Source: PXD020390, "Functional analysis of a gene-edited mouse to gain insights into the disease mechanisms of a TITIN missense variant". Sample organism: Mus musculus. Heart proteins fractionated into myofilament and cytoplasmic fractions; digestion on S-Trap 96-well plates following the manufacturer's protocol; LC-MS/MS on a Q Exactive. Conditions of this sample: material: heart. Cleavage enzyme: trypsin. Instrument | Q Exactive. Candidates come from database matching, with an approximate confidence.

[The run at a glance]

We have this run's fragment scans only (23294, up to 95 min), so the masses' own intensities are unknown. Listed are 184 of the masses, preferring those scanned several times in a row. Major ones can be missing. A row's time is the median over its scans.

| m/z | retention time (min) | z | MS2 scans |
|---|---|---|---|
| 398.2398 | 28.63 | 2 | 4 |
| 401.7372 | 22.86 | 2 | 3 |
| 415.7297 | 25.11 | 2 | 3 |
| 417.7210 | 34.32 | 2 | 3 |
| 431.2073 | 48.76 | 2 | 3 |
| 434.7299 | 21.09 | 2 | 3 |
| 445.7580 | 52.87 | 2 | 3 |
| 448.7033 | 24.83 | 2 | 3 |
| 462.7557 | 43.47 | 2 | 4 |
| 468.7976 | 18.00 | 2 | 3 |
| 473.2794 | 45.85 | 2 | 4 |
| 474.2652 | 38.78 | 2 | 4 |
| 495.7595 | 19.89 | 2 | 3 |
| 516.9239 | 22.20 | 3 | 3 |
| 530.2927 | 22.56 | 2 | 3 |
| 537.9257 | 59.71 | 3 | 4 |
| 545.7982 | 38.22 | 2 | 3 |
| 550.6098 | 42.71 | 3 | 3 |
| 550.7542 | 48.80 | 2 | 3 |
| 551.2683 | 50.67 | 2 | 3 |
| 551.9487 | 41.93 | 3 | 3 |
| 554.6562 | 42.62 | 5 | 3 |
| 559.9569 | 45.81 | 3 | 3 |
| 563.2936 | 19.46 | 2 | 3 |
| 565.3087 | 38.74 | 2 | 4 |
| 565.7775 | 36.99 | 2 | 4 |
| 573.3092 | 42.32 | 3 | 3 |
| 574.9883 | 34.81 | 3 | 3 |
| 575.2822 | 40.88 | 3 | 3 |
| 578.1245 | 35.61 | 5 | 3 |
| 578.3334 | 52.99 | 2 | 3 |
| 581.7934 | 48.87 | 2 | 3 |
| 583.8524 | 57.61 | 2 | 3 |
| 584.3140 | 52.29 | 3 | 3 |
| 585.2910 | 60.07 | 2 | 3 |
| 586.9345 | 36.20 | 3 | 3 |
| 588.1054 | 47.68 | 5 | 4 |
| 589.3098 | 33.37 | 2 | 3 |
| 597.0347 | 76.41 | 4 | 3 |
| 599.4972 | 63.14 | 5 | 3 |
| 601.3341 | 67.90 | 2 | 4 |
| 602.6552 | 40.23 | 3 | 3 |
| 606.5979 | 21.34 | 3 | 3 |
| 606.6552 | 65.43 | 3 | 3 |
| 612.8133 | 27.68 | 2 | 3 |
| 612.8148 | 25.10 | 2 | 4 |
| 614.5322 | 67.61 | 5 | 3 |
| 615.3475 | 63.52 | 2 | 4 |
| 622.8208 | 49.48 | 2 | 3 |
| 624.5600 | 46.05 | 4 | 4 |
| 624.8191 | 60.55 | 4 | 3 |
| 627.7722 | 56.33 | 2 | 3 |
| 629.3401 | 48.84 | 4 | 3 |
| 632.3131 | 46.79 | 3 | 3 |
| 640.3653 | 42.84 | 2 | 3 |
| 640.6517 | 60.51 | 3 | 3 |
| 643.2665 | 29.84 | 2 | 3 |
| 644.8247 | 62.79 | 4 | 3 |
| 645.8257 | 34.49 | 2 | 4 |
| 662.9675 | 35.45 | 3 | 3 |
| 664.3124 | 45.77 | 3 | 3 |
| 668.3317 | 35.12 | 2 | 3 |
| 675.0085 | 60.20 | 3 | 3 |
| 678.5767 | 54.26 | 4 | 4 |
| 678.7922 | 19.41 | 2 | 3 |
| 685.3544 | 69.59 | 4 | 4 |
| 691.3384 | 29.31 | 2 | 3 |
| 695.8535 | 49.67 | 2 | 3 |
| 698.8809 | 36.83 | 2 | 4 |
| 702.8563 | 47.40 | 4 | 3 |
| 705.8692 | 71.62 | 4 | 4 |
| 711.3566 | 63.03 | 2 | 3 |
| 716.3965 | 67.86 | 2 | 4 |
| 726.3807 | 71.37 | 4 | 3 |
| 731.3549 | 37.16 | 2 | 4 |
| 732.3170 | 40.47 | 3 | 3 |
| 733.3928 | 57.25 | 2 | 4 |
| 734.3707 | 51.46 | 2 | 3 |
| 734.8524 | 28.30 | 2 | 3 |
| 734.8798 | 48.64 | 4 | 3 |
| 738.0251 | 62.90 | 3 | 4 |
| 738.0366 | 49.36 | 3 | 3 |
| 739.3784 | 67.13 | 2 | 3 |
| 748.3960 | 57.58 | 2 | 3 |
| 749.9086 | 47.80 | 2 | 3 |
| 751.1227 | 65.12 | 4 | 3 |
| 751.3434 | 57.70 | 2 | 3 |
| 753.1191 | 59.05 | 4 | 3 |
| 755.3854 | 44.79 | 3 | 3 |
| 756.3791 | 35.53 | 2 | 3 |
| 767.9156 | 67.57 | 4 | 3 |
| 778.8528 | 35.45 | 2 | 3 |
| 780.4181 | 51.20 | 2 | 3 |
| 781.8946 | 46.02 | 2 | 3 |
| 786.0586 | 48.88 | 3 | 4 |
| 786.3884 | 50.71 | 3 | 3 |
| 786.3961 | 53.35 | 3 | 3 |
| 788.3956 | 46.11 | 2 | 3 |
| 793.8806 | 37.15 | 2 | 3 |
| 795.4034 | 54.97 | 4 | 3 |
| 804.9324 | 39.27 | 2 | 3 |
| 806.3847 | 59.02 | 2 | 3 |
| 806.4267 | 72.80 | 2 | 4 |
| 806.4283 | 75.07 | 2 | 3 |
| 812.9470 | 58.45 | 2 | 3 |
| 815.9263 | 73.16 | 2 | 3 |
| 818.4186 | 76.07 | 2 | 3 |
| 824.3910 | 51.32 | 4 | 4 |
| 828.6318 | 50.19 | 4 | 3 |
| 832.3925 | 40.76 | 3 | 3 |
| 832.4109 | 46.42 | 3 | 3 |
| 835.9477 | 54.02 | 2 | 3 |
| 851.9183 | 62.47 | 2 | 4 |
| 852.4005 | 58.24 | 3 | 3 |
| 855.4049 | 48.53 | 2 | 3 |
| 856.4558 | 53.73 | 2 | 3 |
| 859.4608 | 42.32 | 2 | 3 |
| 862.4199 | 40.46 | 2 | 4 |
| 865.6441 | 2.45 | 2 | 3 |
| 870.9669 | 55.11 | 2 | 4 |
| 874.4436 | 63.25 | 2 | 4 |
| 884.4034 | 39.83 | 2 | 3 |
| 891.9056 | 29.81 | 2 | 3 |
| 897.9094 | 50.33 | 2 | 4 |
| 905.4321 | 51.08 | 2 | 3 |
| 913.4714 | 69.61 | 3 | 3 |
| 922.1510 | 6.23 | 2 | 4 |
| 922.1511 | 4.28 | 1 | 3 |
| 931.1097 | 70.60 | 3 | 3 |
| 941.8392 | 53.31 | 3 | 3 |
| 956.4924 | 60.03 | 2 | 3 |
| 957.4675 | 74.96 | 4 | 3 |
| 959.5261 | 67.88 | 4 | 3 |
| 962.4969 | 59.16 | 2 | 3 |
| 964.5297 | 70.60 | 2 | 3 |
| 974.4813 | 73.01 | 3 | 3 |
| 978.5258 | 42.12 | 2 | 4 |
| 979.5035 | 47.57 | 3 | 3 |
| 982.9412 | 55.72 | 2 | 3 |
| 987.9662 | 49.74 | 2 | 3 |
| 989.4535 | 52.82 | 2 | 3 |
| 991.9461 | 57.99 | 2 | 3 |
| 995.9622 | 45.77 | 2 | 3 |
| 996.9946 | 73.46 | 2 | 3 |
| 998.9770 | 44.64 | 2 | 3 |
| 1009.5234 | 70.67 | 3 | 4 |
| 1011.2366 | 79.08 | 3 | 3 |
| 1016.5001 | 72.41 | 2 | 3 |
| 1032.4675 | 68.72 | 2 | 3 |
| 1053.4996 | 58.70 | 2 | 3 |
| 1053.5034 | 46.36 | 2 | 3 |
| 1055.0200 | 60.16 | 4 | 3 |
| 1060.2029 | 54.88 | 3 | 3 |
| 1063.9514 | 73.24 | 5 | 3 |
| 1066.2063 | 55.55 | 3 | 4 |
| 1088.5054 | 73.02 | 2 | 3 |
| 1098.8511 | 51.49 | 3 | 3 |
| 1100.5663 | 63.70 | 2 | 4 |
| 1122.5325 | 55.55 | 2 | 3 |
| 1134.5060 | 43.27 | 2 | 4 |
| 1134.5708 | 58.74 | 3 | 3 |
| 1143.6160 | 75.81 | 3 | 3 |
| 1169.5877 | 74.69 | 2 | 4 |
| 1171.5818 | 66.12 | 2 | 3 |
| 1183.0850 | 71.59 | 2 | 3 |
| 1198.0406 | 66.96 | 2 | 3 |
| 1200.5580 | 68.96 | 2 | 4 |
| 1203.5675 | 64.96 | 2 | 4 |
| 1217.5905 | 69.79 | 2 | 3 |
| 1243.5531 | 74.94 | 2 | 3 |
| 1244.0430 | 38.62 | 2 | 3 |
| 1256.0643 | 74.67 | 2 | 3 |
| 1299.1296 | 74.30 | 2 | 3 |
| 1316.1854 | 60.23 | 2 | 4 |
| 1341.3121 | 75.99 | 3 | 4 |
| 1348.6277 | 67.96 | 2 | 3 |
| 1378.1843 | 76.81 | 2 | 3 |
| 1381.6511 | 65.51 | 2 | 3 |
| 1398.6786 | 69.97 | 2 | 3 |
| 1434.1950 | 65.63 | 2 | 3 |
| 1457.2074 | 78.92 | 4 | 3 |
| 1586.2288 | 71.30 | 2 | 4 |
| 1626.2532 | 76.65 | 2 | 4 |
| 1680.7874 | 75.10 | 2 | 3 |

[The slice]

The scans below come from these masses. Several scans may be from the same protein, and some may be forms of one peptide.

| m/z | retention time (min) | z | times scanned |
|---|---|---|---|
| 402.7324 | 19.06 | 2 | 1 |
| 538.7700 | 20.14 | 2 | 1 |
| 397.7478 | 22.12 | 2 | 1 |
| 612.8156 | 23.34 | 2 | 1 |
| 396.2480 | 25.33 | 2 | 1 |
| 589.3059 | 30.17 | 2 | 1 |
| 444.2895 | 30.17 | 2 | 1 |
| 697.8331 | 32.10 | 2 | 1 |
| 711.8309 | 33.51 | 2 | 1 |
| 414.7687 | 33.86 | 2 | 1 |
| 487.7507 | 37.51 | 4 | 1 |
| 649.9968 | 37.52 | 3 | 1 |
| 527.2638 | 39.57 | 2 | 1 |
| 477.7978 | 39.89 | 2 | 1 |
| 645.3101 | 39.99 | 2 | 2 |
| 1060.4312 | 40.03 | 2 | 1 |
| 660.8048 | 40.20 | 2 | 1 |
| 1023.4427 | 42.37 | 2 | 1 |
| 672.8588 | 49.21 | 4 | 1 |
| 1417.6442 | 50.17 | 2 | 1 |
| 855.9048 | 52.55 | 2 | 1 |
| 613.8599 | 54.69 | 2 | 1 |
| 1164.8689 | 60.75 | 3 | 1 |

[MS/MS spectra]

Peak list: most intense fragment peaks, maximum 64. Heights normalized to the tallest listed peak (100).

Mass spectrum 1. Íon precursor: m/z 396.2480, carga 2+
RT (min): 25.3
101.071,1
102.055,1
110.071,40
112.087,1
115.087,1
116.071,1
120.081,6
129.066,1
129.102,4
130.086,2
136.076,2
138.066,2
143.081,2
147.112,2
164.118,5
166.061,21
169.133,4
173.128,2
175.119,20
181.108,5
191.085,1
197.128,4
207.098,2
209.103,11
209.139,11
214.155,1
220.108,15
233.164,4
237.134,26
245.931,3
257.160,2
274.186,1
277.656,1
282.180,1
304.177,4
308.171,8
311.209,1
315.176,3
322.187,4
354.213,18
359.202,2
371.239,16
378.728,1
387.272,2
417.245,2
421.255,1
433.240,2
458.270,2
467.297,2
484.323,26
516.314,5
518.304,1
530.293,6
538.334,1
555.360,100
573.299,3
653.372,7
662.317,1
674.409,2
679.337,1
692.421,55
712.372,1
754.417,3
Top candidate: VHALPVR
Assignment confidence: firm
From: Obscurin (Obscn, A2AAJ9)
Annotation: {"110.071": "imm H", "112.087": "imm R-NH3", "169.133": "internal PV-CO", "175.119": "y1", "181.108": "internal HA-CO", "197.128": "internal PV", "209.103": "internal HA", "209.139": "a2", "237.134": "b2", "257.160": "y2-NH3", "274.186": "y2", "282.180": "internal ALP", "308.171": "b3", "322.187": "internal HAL", "354.213": "y3-NH3", "371.239": "y3", "421.255": "b4", "467.297": "y4-NH3", "484.323": "y4", "518.304": "b5", "538.334": "y5-NH3", "555.360": "y5", "692.421": "y6"}
Looks chimeric with: KGDMTHELVR, charge 3, m/z 395.87; its peaks: y3 387.272, y4 516.314, y5 653.372, y6 754.417

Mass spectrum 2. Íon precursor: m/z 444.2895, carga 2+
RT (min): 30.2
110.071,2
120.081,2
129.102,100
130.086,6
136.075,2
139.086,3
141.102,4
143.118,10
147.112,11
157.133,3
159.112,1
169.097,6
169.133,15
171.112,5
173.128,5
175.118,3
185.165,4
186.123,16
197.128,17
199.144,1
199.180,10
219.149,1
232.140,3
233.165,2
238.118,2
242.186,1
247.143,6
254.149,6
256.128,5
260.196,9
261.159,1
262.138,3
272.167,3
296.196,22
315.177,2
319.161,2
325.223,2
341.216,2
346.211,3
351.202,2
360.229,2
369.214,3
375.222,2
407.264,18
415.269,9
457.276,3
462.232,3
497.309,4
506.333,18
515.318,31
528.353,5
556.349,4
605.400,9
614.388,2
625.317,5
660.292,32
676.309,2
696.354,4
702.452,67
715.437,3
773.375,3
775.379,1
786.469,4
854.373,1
Top candidate: GKPVVFLK
Assignment confidence: firm
From: Obscurin (Obscn, A2AAJ9)
Annotation: {"120.081": "imm F", "129.102": "y1-H2O", "130.086": "y1-NH3", "147.112": "y1", "169.097": "b2-NH3", "186.123": "b2", "242.186": "y2-H2O", "260.196": "y2", "296.196": "internal PVV", "325.223": "internal KPV", "346.211": "internal VVF", "360.229": "internal VFL", "407.264": "y3", "506.333": "y4", "556.349": "internal PVVFL", "605.400": "y5", "702.452": "y6"}

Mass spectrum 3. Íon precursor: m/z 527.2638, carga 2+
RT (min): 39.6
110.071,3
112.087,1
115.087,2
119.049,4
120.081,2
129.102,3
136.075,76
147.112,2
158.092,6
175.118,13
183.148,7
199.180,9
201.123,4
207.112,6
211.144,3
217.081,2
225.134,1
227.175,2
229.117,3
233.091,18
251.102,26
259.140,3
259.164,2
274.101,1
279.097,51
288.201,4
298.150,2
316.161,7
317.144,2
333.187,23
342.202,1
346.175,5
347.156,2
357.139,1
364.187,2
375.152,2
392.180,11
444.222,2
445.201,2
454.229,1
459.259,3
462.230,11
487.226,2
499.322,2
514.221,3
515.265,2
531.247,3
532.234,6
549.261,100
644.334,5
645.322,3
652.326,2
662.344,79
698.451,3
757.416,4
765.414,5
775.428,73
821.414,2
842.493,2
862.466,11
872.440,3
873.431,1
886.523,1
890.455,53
Top candidate: YDLLSEGTR
Assignment confidence: firm
From: Obscurin (Obscn, A2AAJ9)
Annotation: {"112.087": "imm R-NH3", "136.075": "imm Y", "158.092": "y1-NH3", "175.118": "y1", "199.180": "internal LL-CO", "201.123": "internal LS", "217.081": "internal SE", "227.175": "internal LL", "229.117": "internal DL", "251.102": "a2", "259.140": "y2-NH3", "274.101": "internal SEG", "279.097": "b2", "316.161": "y3-NH3", "333.187": "y3", "342.202": "internal DLL", "364.187": "a3", "375.152": "internal SEGT", "392.180": "b3", "444.222": "y4-H2O", "445.201": "y4-NH3", "462.230": "y4", "531.247": "y5-H2O", "532.234": "y5-NH3", "549.261": "y5", "644.334": "y6-H2O", "645.322": "y6-NH3", "662.344": "y6", "757.416": "y7-H2O", "775.428": "y7", "872.440": "y8-H2O", "873.431": "y8-NH3", "890.455": "y8"}

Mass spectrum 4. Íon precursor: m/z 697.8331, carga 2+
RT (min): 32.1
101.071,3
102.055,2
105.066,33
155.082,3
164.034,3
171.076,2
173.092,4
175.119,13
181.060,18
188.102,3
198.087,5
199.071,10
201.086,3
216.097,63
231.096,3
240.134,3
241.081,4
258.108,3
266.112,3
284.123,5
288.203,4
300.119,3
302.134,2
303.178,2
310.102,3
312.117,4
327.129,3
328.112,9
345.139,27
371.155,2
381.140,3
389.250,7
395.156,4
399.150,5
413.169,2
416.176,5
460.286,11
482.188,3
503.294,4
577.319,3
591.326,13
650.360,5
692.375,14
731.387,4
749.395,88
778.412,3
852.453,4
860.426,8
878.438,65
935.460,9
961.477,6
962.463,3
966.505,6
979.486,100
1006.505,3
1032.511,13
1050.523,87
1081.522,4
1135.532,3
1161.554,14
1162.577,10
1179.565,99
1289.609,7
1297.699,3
Top candidate: SQEATEGTMATLR
Assignment confidence: firm
From: Obscurin (Obscn, A2AAJ9)
Annotation: {"101.071": "imm Q", "102.055": "imm E", "155.082": "internal AT-H2O", "173.092": "internal AT", "175.119": "y1", "188.102": "a2", "198.087": "b2-H2O", "199.071": "b2-NH3", "201.086": "internal EA", "216.097": "b2", "231.096": "internal TE", "258.108": "internal QE", "284.123": "internal EAT-H2O", "288.203": "y2", "302.134": "internal EAT", "327.129": "b3-H2O", "328.112": "b3-NH3", "345.139": "b3", "389.250": "y3", "399.150": "b4-NH3", "416.176": "b4", "460.286": "y4", "591.326": "y5", "692.375": "y6", "731.387": "y7-H2O", "749.395": "y7", "860.426": "y8-H2O", "878.438": "y8", "961.477": "y9-H2O", "962.463": "y9-NH3", "979.486": "y9", "1032.511": "y10-H2O", "1050.523": "y10", "1161.554": "y11-H2O", "1179.565": "y11", "1289.609": "y12-H2O"}

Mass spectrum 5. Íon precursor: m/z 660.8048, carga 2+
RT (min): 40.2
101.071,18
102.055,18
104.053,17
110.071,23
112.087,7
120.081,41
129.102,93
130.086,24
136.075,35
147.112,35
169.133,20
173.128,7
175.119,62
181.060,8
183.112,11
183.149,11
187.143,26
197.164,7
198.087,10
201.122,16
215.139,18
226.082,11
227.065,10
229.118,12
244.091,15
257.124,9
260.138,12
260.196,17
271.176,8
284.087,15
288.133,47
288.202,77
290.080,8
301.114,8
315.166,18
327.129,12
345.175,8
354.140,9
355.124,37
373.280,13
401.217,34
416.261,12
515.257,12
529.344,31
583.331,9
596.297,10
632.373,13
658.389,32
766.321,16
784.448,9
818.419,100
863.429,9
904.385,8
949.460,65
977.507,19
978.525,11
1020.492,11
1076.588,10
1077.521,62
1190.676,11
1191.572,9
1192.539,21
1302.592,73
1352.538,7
Top candidate: QDGAMC(+57.02)ELQIR
Assignment confidence: firm
From: Obscurin (Obscn, A2AAJ9)
Annotation: {"101.071": "a1", "102.055": "imm E", "104.053": "imm M", "112.087": "imm R-NH3", "175.119": "y1", "226.082": "b2-H2O", "227.065": "b2-NH3", "244.091": "b2", "271.176": "y2-NH3", "284.087": "b3-NH3", "288.202": "y2", "290.080": "internal C(+57.02)E", "301.114": "b3", "354.140": "b4-H2O", "355.124": "b4-NH3", "416.261": "y3", "529.344": "y4", "658.389": "y5", "818.419": "y6", "949.460": "y7", "1020.492": "y8", "1077.521": "y9", "1192.539": "y10"}

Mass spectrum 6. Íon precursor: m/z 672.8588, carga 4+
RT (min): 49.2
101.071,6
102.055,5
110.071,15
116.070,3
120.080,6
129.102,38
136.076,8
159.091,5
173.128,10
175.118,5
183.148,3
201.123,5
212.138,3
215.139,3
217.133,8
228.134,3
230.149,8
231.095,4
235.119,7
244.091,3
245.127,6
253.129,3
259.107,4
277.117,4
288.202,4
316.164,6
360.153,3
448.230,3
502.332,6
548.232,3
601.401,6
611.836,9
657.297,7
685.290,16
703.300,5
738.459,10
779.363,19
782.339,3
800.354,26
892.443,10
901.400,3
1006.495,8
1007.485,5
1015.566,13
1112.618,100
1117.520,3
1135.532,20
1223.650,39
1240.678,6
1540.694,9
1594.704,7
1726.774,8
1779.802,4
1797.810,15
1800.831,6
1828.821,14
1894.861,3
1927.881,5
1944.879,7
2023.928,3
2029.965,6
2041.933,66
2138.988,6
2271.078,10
Top candidate: TPLHSNELNEITVQPGGYHVLTLR
Assignment confidence: firm
From: Obscurin (Obscn, A2AAJ9)
Annotation: {"101.071": "imm Q", "102.055": "imm E", "110.071": "imm H", "136.076": "imm Y", "173.128": "internal TV-CO", "175.118": "y1", "201.123": "internal TV", "215.139": "internal IT", "228.134": "internal LN", "244.091": "internal NE", "288.202": "y2", "502.332": "y4", "601.401": "y5", "611.836": "y11-H2O++", "738.459": "y6", "779.363": "b7", "892.443": "b8", "1006.495": "b9", "1015.566": "y9", "1112.618": "y10", "1117.520": "b10-H2O", "1135.532": "b10", "1223.650": "y11-NH3", "1240.678": "y11"}

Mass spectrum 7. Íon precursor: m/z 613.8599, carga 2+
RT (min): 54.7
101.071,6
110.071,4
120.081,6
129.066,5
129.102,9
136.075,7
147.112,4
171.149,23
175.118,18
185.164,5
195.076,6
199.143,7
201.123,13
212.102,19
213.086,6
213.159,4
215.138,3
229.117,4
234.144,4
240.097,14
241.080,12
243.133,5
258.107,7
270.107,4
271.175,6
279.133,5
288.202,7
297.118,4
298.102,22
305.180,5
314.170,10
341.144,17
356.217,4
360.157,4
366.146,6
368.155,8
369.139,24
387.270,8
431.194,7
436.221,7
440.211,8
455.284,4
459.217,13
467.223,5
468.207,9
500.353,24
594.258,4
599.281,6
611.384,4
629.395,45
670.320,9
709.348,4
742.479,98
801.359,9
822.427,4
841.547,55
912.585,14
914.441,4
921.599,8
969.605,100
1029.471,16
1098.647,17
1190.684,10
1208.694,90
Top candidate: QEGAVLELVIR
Assignment confidence: firm
From: Obscurin (Obscn, A2AAJ9)
Annotation: {"101.071": "a1", "129.066": "internal GA", "175.118": "y1", "185.164": "internal VL-CO", "213.159": "internal VL", "215.138": "internal LE-CO", "240.097": "b2-H2O", "241.080": "b2-NH3", "243.133": "internal LE", "258.107": "b2", "271.175": "y2-NH3", "288.202": "y2", "297.118": "b3-H2O", "298.102": "b3-NH3", "356.217": "internal LEL", "368.155": "b4-H2O", "369.139": "b4-NH3", "387.270": "y3", "455.284": "internal VLEL", "467.223": "b5-H2O", "468.207": "b5-NH3", "500.353": "y4", "611.384": "y5-H2O", "629.395": "y5", "709.348": "b7-H2O", "742.479": "y6", "822.427": "b8-H2O", "841.547": "y7", "912.585": "y8", "969.605": "y9", "1098.647": "y10"}

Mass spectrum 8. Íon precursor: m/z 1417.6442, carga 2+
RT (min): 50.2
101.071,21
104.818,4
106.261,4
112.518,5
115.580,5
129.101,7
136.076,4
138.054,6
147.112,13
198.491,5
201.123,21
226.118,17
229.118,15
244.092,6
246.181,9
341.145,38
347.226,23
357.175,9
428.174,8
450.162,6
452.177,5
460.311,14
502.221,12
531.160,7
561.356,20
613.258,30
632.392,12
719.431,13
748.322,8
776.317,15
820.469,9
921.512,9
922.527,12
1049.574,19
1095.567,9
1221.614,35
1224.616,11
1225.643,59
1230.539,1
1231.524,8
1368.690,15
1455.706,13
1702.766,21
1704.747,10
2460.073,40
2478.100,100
Top candidate: DLQPQDSGQYSC(+57.02)SFGDQTTSATLTVK
Assignment confidence: firm
From: Obscurin (Obscn, A2AAJ9)
Annotation: {"101.071": "imm Q", "129.101": "y1-H2O", "136.076": "imm Y", "147.112": "y1", "201.123": "a2", "226.118": "internal QP", "229.118": "b2", "244.092": "internal QD", "246.181": "y2", "341.145": "internal PQD", "347.226": "y3", "357.175": "b3", "428.174": "internal PQDS", "460.311": "y4", "561.356": "y5", "613.258": "internal PQDSGQ", "632.392": "y6", "719.431": "y7", "820.469": "y8", "921.512": "y9", "1049.574": "y10", "1221.614": "y12", "1230.539": "y23-H2O++", "1368.690": "y13", "1455.706": "y14", "1702.766": "y16", "2460.073": "y23-H2O", "2478.100": "y23"}

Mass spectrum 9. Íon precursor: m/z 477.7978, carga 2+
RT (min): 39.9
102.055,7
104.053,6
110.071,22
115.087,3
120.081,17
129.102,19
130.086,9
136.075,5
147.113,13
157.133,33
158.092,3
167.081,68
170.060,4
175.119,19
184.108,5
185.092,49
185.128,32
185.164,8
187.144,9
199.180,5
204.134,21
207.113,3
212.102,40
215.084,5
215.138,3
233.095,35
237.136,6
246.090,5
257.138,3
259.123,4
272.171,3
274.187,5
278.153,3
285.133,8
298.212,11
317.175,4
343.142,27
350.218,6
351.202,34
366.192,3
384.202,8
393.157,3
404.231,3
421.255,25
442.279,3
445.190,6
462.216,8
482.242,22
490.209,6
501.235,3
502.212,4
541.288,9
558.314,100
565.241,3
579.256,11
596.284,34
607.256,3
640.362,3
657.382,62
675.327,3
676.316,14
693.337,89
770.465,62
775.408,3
Top candidate: ALLVHFVR
Assignment confidence: firm
From: Obscurin (Obscn, A2AAJ9)
Annotation: {"110.071": "imm H", "120.081": "imm F", "157.133": "a2", "158.092": "y1-NH3", "175.119": "y1", "185.128": "b2", "274.187": "y2", "298.212": "b3", "350.218": "internal LVH", "384.202": "internal VHF", "404.231": "y3-NH3", "421.255": "y3", "442.279": "y7++", "541.288": "y4-NH3", "558.314": "y4", "657.382": "y5", "770.465": "y6"}

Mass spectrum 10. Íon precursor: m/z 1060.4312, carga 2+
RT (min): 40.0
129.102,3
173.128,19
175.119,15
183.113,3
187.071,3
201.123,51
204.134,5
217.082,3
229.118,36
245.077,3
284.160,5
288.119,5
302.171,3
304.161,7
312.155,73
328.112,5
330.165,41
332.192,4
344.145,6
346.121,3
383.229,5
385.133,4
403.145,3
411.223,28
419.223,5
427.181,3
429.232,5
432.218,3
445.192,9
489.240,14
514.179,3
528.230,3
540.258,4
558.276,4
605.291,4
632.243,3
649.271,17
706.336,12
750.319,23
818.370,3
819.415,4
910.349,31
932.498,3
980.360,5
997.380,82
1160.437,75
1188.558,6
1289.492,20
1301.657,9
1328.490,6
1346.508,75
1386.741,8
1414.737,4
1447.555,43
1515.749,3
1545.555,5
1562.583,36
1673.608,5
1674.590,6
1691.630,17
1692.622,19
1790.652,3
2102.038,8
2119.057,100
Top candidate: DLTVEDTGEYSC(+57.02)TC(+57.02)GQER
Assignment confidence: firm
From: Obscurin (Obscn, A2AAJ9)
Annotation: {"175.119": "y1", "187.071": "internal GE", "201.123": "a2", "217.082": "internal DT", "229.118": "b2", "245.077": "internal ED", "288.119": "internal TGE", "302.171": "a3", "304.161": "y2", "312.155": "b3-H2O", "330.165": "b3", "344.145": "internal VED", "403.145": "internal EDTG", "411.223": "b4-H2O", "429.232": "b4", "432.218": "y3", "445.192": "internal TVED", "489.240": "y4", "558.276": "b5", "632.243": "y5-NH3", "649.271": "y5", "750.319": "y6", "910.349": "y7", "980.360": "y8-NH3", "997.380": "y8", "1160.437": "y9", "1289.492": "y10", "1328.490": "y11-H2O", "1346.508": "y11", "1447.555": "y12", "1545.555": "y13-NH3", "1562.583": "y13", "1673.608": "y14-H2O", "1674.590": "y14-NH3", "1691.630": "y14", "1692.622": "y14 13C"}

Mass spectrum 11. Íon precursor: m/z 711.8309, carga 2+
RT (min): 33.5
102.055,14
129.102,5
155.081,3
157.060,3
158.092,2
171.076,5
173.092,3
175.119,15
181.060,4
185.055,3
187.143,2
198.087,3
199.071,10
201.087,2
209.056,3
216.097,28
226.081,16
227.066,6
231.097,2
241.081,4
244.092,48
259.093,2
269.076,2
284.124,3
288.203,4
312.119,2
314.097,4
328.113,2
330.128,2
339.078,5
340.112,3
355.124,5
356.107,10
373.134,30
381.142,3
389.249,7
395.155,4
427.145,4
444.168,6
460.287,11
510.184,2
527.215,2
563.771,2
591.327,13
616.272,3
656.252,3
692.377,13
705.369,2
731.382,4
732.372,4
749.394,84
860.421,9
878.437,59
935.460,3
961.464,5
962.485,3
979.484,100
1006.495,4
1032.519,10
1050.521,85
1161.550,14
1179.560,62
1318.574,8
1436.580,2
Top candidate: NEEATEGTMATLR
Assignment confidence: firm
From: Obscurin (Obscn, A2AAJ9)
Annotation: {"102.055": "imm E", "155.081": "internal AT-H2O", "158.092": "y1-NH3", "173.092": "internal AT", "175.119": "y1", "201.087": "internal EA", "216.097": "a2", "226.081": "b2-H2O", "227.066": "b2-NH3", "231.097": "internal TE", "241.081": "internal EE-H2O", "244.092": "b2", "259.093": "internal EE", "288.203": "y2", "312.119": "internal EEA-H2O", "330.128": "internal EEA", "355.124": "b3-H2O", "356.107": "b3-NH3", "373.134": "b3", "389.249": "y3", "427.145": "b4-NH3", "444.168": "b4", "460.287": "y4", "591.327": "y5", "656.252": "b6-H2O", "692.377": "y6", "731.382": "y7-H2O", "732.372": "y7-NH3", "749.394": "y7", "860.421": "y8-H2O", "878.437": "y8", "979.484": "y9", "1032.519": "y10-H2O", "1050.521": "y10", "1161.550": "y11-H2O", "1179.560": "y11"}

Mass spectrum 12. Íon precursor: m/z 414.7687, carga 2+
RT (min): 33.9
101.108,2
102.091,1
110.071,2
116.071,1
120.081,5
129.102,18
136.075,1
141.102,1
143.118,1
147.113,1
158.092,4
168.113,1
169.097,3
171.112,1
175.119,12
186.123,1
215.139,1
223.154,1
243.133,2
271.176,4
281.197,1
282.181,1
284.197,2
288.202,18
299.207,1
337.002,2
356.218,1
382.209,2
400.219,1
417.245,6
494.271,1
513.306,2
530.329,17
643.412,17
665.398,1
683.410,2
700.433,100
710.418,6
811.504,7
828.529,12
Top candidate: KGLLELR
Assignment confidence: firm
From: Obscurin (Obscn, A2AAJ9)
Annotation: {"101.108": "a1", "143.118": "internal GL-CO", "158.092": "y1-NH3", "168.113": "b2-H2O", "169.097": "b2-NH3", "171.112": "internal GL", "175.119": "y1", "186.123": "b2", "215.139": "internal LE-CO", "243.133": "internal LE", "281.197": "b3-H2O", "282.181": "b3-NH3", "284.197": "internal GLL", "288.202": "y2", "299.207": "b3", "356.218": "internal LLE", "400.219": "y3-NH3", "417.245": "y3", "513.306": "y4-NH3", "530.329": "y4", "643.412": "y5", "683.410": "y6-NH3", "700.433": "y6", "828.529": "parent"}

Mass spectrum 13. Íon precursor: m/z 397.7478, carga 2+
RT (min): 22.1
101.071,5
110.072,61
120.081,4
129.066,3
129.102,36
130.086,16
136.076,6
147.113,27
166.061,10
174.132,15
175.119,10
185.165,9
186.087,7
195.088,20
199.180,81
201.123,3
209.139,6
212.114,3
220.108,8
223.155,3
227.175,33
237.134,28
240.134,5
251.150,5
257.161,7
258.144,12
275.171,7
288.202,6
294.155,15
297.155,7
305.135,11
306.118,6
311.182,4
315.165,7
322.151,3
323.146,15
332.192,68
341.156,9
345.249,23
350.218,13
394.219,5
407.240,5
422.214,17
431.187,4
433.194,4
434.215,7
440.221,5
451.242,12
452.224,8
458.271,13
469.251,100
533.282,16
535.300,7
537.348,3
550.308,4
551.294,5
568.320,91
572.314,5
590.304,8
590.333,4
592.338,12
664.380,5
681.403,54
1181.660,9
Top candidate: LLVHGQK
Assignment confidence: firm
From: Obscurin (Obscn, A2AAJ9)
Annotation: {"101.071": "imm Q", "110.072": "imm H", "129.102": "y1-H2O", "130.086": "y1-NH3", "147.113": "y1", "186.087": "internal GQ", "195.088": "internal HG", "199.180": "a2", "209.139": "internal VH-CO", "227.175": "b2", "237.134": "internal VH", "257.161": "y2-H2O", "258.144": "y2-NH3", "275.171": "y2", "294.155": "internal VHG", "315.165": "y3-NH3", "323.146": "internal HGQ", "332.192": "y3", "350.218": "internal LVH", "407.240": "internal LVHG", "422.214": "internal VHGQ", "451.242": "y4-H2O", "452.224": "y4-NH3", "469.251": "y4", "551.294": "y5-NH3", "568.320": "y5", "664.380": "y6-NH3", "681.403": "y6"}

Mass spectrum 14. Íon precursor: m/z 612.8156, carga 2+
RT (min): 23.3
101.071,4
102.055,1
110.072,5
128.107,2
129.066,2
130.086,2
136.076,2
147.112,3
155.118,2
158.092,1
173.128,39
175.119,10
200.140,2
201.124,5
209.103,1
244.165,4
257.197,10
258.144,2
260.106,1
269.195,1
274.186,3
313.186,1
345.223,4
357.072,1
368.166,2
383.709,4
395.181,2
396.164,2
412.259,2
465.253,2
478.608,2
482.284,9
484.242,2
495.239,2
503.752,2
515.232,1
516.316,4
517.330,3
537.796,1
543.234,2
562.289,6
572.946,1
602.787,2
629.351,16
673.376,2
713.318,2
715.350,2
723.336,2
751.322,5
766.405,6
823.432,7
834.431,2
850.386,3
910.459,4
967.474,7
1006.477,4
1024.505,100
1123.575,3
Top candidate: TVGGSGHFHAVR
Assignment confidence: firm
From: Obscurin (Obscn, A2AAJ9)
Annotation: {"110.072": "imm H", "158.092": "y1-NH3", "173.128": "a2", "175.119": "y1", "201.124": "b2", "209.103": "internal HA", "258.144": "b3", "274.186": "y2", "345.223": "y3", "383.709": "y6++", "465.253": "y4-NH3", "482.284": "y4", "484.242": "y9++", "503.752": "y10-H2O++", "562.289": "y11++", "629.351": "y5", "766.405": "y6", "823.432": "y7", "910.459": "y8", "967.474": "y9", "1024.505": "y10", "1123.575": "y11"}

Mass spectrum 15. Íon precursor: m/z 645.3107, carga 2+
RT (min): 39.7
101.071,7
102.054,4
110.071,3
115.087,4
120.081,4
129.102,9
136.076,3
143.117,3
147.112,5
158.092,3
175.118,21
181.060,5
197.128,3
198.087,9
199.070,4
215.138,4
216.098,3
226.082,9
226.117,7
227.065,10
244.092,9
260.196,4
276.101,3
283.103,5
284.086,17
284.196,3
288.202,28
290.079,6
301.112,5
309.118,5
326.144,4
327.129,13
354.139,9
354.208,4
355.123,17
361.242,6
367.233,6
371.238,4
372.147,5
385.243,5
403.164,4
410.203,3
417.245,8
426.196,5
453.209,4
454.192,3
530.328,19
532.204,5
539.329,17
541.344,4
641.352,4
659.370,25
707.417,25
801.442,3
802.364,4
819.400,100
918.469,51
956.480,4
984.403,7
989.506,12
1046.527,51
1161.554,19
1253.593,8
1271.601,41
Top candidate: QDGAVC(+57.02)ELEIR
Assignment confidence: firm
From: Obscurin (Obscn, A2AAJ9)
Annotation: {"101.071": "a1", "102.054": "imm E", "158.092": "y1-NH3", "175.118": "y1", "216.098": "a2", "226.082": "b2-H2O", "227.065": "b2-NH3", "244.092": "b2", "283.103": "b3-H2O", "284.086": "b3-NH3", "288.202": "y2", "290.079": "internal C(+57.02)E", "301.112": "b3", "354.139": "b4-H2O", "355.123": "b4-NH3", "372.147": "b4", "403.164": "internal C(+57.02)EL", "410.203": "y6++", "417.245": "y3", "453.209": "b5-H2O", "454.192": "b5-NH3", "530.328": "y4", "532.204": "internal C(+57.02)ELE", "659.370": "y5", "819.400": "y6", "918.469": "y7", "984.403": "b9-H2O", "989.506": "y8", "1046.527": "y9", "1161.554": "y10"}

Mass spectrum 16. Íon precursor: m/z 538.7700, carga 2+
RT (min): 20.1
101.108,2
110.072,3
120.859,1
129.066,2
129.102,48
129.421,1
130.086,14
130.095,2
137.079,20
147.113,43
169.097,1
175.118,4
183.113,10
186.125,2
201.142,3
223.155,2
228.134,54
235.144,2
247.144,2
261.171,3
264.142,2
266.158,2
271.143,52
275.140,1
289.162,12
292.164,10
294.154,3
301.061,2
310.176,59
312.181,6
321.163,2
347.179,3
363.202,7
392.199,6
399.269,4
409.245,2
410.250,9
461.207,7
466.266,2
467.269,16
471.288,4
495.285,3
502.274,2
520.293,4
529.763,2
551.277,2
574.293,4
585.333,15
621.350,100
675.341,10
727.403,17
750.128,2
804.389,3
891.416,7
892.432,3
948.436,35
Top candidate: KGSETLGDGGR
Assignment confidence: good
From: Obscurin (Obscn, A2AAJ9)
Annotation: {"101.108": "a1", "169.097": "b2-NH3", "175.118": "y1", "186.125": "b2", "289.162": "y3", "461.207": "y5", "529.763": "parent-H2O++", "574.293": "y6", "675.341": "y7", "804.389": "y8", "891.416": "y9", "948.436": "y10"}

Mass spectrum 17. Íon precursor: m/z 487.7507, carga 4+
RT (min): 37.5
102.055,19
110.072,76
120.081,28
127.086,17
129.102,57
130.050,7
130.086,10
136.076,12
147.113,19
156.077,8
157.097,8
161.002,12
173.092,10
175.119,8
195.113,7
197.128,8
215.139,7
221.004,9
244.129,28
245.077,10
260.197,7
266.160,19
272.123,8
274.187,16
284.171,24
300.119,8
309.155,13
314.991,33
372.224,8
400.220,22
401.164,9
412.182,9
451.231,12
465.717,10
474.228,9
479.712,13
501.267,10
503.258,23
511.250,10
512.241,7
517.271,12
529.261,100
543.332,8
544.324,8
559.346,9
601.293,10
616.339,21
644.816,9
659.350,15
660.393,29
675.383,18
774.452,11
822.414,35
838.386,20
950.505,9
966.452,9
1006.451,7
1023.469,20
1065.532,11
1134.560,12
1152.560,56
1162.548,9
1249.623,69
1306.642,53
Top candidate: KDGVELGPSDKYDFLHK
Assignment confidence: firm
From: Obscurin (Obscn, A2AAJ9)
Annotation: {"102.055": "imm E", "110.072": "imm H", "120.081": "imm F", "129.102": "y1-H2O", "130.086": "y1-NH3", "136.076": "imm Y", "147.113": "y1", "157.097": "internal GV", "244.129": "b2", "266.160": "y2-H2O", "272.123": "internal DGV", "284.171": "y2", "300.119": "internal PSD", "372.224": "a4", "400.220": "b4", "401.164": "internal DGVE", "501.267": "a5", "511.250": "b5-H2O", "529.261": "b5", "544.324": "y4", "601.293": "b16+++", "644.816": "y11-H2O++", "659.350": "y5", "822.414": "y6", "950.505": "y7", "1065.532": "y8", "1134.560": "y9-H2O", "1152.560": "y9", "1249.623": "y10", "1306.642": "y11"}

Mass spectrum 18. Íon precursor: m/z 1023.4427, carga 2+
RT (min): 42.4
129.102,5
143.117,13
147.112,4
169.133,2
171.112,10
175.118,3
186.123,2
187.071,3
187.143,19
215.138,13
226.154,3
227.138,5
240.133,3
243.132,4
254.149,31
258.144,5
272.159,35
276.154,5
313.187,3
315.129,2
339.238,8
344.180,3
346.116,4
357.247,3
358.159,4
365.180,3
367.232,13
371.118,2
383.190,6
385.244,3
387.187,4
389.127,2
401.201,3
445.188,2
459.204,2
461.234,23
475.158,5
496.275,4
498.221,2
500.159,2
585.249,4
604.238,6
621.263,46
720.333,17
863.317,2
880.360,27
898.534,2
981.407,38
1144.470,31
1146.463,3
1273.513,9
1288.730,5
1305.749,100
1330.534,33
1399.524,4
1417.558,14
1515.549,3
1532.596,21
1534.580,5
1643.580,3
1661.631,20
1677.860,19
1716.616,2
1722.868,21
Top candidate: GLTIEDSGEYTC(+57.02)VC(+57.02)GQEK
Assignment confidence: firm
From: Obscurin (Obscn, A2AAJ9)
Annotation: {"129.102": "y1-H2O", "143.117": "a2", "147.112": "y1", "171.112": "b2", "187.071": "internal GE", "187.143": "internal LT-CO", "215.138": "internal LT", "243.132": "internal IE", "254.149": "b3-H2O", "258.144": "y2-H2O", "272.159": "b3", "276.154": "y2", "315.129": "internal GQE", "344.180": "internal TIE", "346.116": "internal C(+57.02)GQ", "357.247": "a4", "358.159": "internal IED", "367.232": "b4-H2O", "385.244": "b4", "387.187": "y3-NH3", "389.127": "internal EDSG", "445.188": "internal IEDS", "459.204": "internal TIED", "461.234": "y4", "475.158": "internal C(+57.02)GQE", "496.275": "b5-H2O", "604.238": "y5-NH3", "621.263": "y5", "720.333": "y6", "880.360": "y7", "981.407": "y8", "1144.470": "y9", "1273.513": "y10", "1330.534": "y11", "1417.558": "y12", "1532.596": "y13", "1661.631": "y14"}

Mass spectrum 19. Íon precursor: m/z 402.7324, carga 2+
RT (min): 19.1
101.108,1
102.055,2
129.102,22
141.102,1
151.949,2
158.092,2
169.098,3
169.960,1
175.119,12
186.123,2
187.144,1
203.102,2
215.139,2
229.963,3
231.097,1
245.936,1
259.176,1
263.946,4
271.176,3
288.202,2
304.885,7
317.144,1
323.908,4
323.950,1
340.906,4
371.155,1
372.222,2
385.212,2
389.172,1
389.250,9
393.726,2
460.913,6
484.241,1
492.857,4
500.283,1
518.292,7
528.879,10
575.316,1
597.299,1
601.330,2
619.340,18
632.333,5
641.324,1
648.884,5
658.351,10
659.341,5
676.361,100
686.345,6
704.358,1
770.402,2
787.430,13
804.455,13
Top candidate: KGTETLR
Assignment confidence: firm
From: Obscurin (Obscn, A2AAJ9)
Annotation: {"101.108": "a1", "102.055": "imm E", "158.092": "y1-NH3", "169.098": "b2-NH3", "175.119": "y1", "186.123": "b2", "187.144": "internal TL-CO", "203.102": "internal TE-CO", "215.139": "internal TL", "231.097": "internal TE", "259.176": "a3", "271.176": "y2-NH3", "288.202": "y2", "372.222": "y3-NH3", "389.250": "y3", "393.726": "parent-H2O++", "500.283": "y4-H2O", "518.292": "y4", "601.330": "y5-H2O", "619.340": "y5", "658.351": "y6-H2O", "659.341": "y6-NH3", "676.361": "y6", "804.455": "parent"}

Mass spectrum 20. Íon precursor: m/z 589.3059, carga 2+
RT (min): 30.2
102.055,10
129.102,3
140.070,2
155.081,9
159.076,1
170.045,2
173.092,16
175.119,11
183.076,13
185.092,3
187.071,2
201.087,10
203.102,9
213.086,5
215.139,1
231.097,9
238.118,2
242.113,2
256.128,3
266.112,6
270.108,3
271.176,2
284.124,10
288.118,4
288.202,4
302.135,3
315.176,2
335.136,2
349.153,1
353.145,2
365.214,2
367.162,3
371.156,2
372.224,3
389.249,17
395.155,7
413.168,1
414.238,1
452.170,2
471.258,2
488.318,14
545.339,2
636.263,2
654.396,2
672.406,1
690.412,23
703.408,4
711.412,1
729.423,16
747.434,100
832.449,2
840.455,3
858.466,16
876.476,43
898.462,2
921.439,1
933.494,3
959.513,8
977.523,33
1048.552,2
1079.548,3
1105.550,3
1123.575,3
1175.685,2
Top candidate: EATEGTTVTLR
Assignment confidence: firm
From: Obscurin (Obscn, A2AAJ9)
Annotation: {"102.055": "a1", "159.076": "internal GT", "173.092": "a2", "175.119": "y1", "183.076": "b2-H2O", "185.092": "internal TT-H2O", "187.071": "internal EG", "201.087": "b2", "203.102": "internal TT", "213.086": "internal TE-H2O", "215.139": "internal TL", "231.097": "internal TE", "270.108": "internal TEG-H2O", "271.176": "y2-NH3", "284.124": "b3-H2O", "288.118": "internal TEG", "288.202": "y2", "302.135": "b3", "365.214": "y7-H2O++", "372.224": "y3-NH3", "389.249": "y3", "413.168": "b4-H2O", "488.318": "y4", "672.406": "y6-H2O", "690.412": "y6", "729.423": "y7-H2O", "747.434": "y7", "858.466": "y8-H2O", "876.476": "y8", "959.513": "y9-H2O", "977.523": "y9", "1048.552": "y10"}

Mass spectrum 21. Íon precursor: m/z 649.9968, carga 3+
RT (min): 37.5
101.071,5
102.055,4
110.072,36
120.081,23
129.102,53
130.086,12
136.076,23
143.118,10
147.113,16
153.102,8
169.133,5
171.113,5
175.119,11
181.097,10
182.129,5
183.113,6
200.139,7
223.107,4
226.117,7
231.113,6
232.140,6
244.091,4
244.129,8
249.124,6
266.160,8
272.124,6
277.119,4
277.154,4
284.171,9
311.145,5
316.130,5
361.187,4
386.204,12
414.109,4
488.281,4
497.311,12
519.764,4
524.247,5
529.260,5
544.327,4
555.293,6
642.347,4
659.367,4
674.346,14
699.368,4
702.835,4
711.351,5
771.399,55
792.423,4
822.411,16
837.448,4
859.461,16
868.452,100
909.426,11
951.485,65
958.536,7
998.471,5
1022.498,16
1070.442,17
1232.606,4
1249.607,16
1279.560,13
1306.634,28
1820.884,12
Same neutral mass as scan 17, in a different charge state and at about the same time. Recurring here: that scan's b2, b5, y1, y2, y4, y6, y10 and y11.
Top candidate: KDGVELGPSDKYDFLHK
Assignment confidence: firm
From: Obscurin (Obscn, A2AAJ9)
Annotation: {"102.055": "imm E", "110.072": "imm H", "120.081": "imm F", "129.102": "y1-H2O", "130.086": "y1-NH3", "136.076": "imm Y", "147.113": "y1", "226.117": "b2-H2O", "244.129": "b2", "266.160": "y2-H2O", "272.124": "internal DGV", "284.171": "y2", "529.260": "b5", "544.327": "y4", "642.347": "b6", "699.368": "b7", "702.835": "b13++", "822.411": "y6", "998.471": "b10", "1232.606": "y10-NH3", "1249.607": "y10", "1306.634": "y11"}

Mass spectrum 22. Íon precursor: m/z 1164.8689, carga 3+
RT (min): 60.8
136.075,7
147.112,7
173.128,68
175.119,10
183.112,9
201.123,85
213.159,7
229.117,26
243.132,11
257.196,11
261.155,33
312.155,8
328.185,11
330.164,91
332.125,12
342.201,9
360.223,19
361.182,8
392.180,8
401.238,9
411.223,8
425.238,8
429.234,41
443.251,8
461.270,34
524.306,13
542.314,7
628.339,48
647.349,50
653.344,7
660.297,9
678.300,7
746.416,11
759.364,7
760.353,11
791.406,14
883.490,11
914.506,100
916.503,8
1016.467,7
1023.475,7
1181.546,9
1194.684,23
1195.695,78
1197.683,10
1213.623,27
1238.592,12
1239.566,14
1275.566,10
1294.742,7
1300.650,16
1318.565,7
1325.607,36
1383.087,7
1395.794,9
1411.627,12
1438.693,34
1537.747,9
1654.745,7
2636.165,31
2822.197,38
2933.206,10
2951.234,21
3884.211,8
Top candidate: TVEVLEGESC(+57.02)SFEC(+57.02)VLSHESPSDPAVWTVGGK
Assignment confidence: firm
From: Obscurin (Obscn, A2AAJ9)
Annotation: {"147.112": "y1", "173.128": "a2", "183.112": "b2-H2O", "201.123": "b2", "213.159": "internal VL", "229.117": "internal VE", "243.132": "internal LE", "261.155": "y3", "312.155": "b3-H2O", "328.185": "internal VEV", "330.164": "b3", "342.201": "internal EVL", "360.223": "y4", "401.238": "a4", "411.223": "b4-H2O", "429.234": "b4", "461.270": "y5", "524.306": "b5-H2O", "542.314": "b5", "647.349": "y6", "653.344": "b6-H2O", "746.416": "y7", "914.506": "y9", "1213.623": "y12", "1300.650": "y13", "1411.627": "y26++", "2636.165": "y24"}

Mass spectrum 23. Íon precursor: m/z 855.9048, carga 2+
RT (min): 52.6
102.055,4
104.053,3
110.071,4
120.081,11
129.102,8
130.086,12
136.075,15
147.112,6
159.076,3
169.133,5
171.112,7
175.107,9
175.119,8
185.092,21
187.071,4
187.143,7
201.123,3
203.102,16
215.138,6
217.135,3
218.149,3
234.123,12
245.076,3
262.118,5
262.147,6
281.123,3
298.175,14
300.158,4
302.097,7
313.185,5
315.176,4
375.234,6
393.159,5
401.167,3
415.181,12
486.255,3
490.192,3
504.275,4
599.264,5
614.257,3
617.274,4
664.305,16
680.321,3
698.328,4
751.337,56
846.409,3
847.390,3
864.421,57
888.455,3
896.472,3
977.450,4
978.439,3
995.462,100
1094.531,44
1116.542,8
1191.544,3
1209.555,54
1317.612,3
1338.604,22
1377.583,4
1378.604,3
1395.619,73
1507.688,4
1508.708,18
Top candidate: TTLGEDVMLSC(+57.02)ELSR
Assignment confidence: firm
From: Obscurin (Obscn, A2AAJ9)
Annotation: {"102.055": "imm E", "104.053": "imm M", "159.076": "internal GE-CO", "171.112": "internal LG", "175.107": "a2", "175.119": "y1", "185.092": "b2-H2O", "187.071": "internal GE", "187.143": "internal TL-CO", "201.123": "internal LS", "203.102": "b2", "215.138": "internal TL", "245.076": "internal ED", "262.147": "y2", "298.175": "b3-H2O", "302.097": "internal GED", "375.234": "y3", "401.167": "internal GEDV", "415.181": "internal LGED", "490.192": "internal LSC(+57.02)E", "504.275": "y4", "599.264": "b6-H2O", "617.274": "b6", "664.305": "y5", "751.337": "y6", "846.409": "y7-H2O", "847.390": "b8", "864.421": "y7", "977.450": "y8-H2O", "978.439": "y8-NH3", "995.462": "y8", "1094.531": "y9", "1191.544": "y10-H2O", "1209.555": "y10", "1338.604": "y11", "1378.604": "y12-NH3", "1395.619": "y12", "1508.708": "y13"}

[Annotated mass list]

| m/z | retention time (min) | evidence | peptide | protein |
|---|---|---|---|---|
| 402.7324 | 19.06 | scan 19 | KGTETLR | Obscn |
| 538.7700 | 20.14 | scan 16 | KGSETLGDGGR | Obscn |
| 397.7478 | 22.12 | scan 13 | LLVHGQK | Obscn |
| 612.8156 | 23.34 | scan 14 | TVGGSGHFHAVR | Obscn |
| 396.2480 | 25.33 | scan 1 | VHALPVR | Obscn |
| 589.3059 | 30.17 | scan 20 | EATEGTTVTLR | Obscn |
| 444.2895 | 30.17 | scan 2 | GKPVVFLK | Obscn |
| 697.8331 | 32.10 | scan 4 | SQEATEGTMATLR | Obscn |
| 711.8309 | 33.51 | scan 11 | NEEATEGTMATLR | Obscn |
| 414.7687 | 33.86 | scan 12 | KGLLELR | Obscn |
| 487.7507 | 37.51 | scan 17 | KDGVELGPSDKYDFLHK | Obscn |
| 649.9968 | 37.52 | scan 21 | KDGVELGPSDKYDFLHK | Obscn |
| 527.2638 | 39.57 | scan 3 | YDLLSEGTR | Obscn |
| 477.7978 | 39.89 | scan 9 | ALLVHFVR | Obscn |
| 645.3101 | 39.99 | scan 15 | QDGAVC(+57.02)ELEIR | Obscn |
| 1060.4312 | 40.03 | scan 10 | DLTVEDTGEYSC(+57.02)TC(+57.02)GQER | Obscn |
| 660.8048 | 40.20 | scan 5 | QDGAMC(+57.02)ELQIR | Obscn |
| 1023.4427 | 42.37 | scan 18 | GLTIEDSGEYTC(+57.02)VC(+57.02)GQEK | Obscn |
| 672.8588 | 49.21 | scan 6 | TPLHSNELNEITVQPGGYHVLTLR | Obscn |
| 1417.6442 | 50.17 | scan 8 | DLQPQDSGQYSC(+57.02)SFGDQTTSATLTVK | Obscn |
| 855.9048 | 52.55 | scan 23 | TTLGEDVMLSC(+57.02)ELSR | Obscn |
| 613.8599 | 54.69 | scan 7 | QEGAVLELVIR | Obscn |
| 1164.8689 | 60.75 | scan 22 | TVEVLEGESC(+57.02)SFEC(+57.02)VLSHESPSDPAVWTVGGK | Obscn |

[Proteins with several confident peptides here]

- Scans 1, 2, 3, 4, 5, 6, 7, 8, 9, 10, 11, 12, 13, 14, 15, 16, 17, 18, 19, 20, 21, 22 and 23: 22 peptides of Obscurin (Obscn, A2AAJ9). These scans cover residues 3076-3083, 3113-3129, 3176-3219, 3270-3284, 3304-3312, 3382-3388, 3430-3436, 3475-3498, 3612-3618, 3666-3702, 3716-3726, 3739-3745, 3791-3798, 4051-4063, 4091-4119, 4139-4151, 4252-4262 and 4795-4823 of its 8886 residues.